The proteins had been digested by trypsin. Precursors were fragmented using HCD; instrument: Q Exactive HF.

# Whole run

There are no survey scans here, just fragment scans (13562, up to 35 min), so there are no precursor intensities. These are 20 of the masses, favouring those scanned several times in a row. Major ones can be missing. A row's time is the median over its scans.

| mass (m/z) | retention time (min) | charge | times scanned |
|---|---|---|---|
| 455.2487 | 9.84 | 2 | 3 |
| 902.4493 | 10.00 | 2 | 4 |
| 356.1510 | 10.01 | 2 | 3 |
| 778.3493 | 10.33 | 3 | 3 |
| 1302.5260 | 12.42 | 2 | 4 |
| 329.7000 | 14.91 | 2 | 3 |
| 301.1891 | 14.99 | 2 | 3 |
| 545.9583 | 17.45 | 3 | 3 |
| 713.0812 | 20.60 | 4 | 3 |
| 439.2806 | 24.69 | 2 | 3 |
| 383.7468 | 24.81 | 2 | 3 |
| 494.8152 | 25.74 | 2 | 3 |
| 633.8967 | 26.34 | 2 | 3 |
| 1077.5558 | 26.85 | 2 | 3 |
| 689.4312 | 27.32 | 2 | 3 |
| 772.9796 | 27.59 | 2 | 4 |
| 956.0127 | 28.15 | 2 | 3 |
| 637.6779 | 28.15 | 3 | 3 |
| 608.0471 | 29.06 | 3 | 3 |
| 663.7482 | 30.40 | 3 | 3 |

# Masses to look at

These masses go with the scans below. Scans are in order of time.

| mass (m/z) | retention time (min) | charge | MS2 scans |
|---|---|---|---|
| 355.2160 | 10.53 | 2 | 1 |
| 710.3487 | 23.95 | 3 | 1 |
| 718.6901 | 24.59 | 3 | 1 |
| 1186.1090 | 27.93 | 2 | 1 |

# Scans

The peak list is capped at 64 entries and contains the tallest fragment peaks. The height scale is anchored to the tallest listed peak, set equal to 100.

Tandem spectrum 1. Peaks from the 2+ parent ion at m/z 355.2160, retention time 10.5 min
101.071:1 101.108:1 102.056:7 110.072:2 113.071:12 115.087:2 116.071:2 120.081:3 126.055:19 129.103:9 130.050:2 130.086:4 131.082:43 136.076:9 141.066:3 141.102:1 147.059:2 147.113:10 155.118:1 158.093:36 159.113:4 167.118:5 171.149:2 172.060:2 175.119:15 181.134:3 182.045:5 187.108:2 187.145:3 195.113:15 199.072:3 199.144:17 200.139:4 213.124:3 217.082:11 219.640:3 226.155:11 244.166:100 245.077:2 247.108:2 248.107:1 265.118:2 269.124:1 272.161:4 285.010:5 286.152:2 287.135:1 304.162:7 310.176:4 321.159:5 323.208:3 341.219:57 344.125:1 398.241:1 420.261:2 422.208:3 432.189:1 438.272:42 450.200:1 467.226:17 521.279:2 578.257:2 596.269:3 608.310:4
Call: GTLPPPK [85%]
Annotation: {"101.108": "imm. K", "129.103": "y1-H2O", "130.086": "y1-NH3", "131.082": "a2", "141.066": "b2-H2O", "147.113": "y1", "167.118": "internal PP-CO", "195.113": "internal PP", "219.640": "y4 2+", "226.155": "y2-H2O", "244.166": "y2", "272.161": "b3", "323.208": "y3-H2O", "341.219": "y3", "420.261": "y4-H2O", "438.272": "y4"}

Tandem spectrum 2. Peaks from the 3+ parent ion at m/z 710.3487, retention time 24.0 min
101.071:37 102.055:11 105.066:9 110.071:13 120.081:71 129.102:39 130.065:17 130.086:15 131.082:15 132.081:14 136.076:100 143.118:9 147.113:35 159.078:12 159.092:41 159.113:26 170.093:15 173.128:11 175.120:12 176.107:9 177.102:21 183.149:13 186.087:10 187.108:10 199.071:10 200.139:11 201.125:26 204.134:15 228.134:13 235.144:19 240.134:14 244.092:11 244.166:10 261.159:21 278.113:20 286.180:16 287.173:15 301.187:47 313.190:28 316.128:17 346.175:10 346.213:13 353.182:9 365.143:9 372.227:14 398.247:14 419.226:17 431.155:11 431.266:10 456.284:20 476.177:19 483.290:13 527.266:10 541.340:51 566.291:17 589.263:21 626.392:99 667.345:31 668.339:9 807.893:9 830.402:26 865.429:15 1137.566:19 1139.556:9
Call: ASQDINSYLSW[+31.9898]FQQKPGK [35%]
Annotation: {"101.071": "imm. Q", "120.081": "imm. F", "129.102": "y1-H2O", "130.086": "y1-NH3", "131.082": "a2", "136.076": "imm. Y", "147.113": "y1", "159.078": "b2", "159.092": "imm. W", "187.108": "y2-NH3", "204.134": "y2", "301.187": "y3", "365.143": "internal NSY", "807.893": "y13 2+", "1137.566": "y9"}

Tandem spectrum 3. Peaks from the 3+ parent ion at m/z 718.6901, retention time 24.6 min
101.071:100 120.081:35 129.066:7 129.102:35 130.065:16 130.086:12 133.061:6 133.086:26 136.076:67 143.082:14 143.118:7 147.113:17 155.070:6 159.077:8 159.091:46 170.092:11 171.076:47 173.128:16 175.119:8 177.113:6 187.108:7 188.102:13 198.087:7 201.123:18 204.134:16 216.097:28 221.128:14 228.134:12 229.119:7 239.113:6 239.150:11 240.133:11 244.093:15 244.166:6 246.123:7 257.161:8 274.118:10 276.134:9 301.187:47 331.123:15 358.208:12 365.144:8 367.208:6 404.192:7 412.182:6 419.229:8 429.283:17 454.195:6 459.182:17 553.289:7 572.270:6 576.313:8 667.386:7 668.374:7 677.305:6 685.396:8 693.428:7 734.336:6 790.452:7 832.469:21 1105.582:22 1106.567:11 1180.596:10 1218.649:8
Call: [+57.0215]-ASQDINSYLSWFQQKPGK [85%]
Annotation: {"101.071": "a1", "120.081": "imm. F", "129.066": "b1", "129.102": "y1-H2O", "130.086": "y1-NH3", "136.076": "imm. Y", "147.113": "y1", "159.091": "imm. W", "173.128": "internal LS-CO", "187.108": "y2-NH3", "188.102": "a2", "198.087": "b2-H2O", "201.123": "internal LS", "204.134": "y2", "216.097": "b2", "228.134": "internal IN", "229.119": "internal DI", "244.093": "internal QD", "246.123": "internal SW-CO", "257.161": "internal QK", "274.118": "internal SW", "276.134": "internal FQ", "301.187": "y3", "331.123": "internal SQD", "365.144": "internal NSY", "404.192": "internal FQQ", "429.283": "y4", "459.182": "b4", "553.289": "y9 2+", "572.270": "b5", "668.374": "y6-NH3", "685.396": "y6", "832.469": "y7", "1105.582": "y9", "1218.649": "y10"}

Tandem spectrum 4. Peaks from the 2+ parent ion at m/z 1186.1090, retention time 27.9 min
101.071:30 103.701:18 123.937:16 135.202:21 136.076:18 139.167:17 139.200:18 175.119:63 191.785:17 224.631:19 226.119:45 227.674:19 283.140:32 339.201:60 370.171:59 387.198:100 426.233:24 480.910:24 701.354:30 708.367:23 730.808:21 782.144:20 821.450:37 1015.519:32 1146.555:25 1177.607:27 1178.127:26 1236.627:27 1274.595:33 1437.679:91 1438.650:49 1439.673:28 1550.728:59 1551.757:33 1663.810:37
Call: PGQSPQLLIYQMSNLASGVPDR [50%] or PGQSPQLLLYQMSNLASGVPDR [50%]
Annotation (best match): {"101.071": "imm. Q", "136.076": "imm. Y", "175.119": "y1", "226.119": "internal PQ", "283.140": "b3", "339.201": "internal PQL", "370.171": "b4", "387.198": "y3", "426.233": "internal SPQL", "701.354": "y7", "708.367": "b7", "821.450": "b8", "1015.519": "y10", "1146.555": "y11", "1437.679": "y13"}

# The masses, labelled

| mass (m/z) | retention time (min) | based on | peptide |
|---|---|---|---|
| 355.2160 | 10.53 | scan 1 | GTLPPPK |
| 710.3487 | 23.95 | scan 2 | ASQDINSYLSW[+31.9898]FQQKPGK (only a guess) |
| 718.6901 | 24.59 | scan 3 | [+57.0215]-ASQDINSYLSWFQQKPGK |
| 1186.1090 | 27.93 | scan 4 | PGQSPQLLIYQMSNLASGVPDR (I or L uncertain) |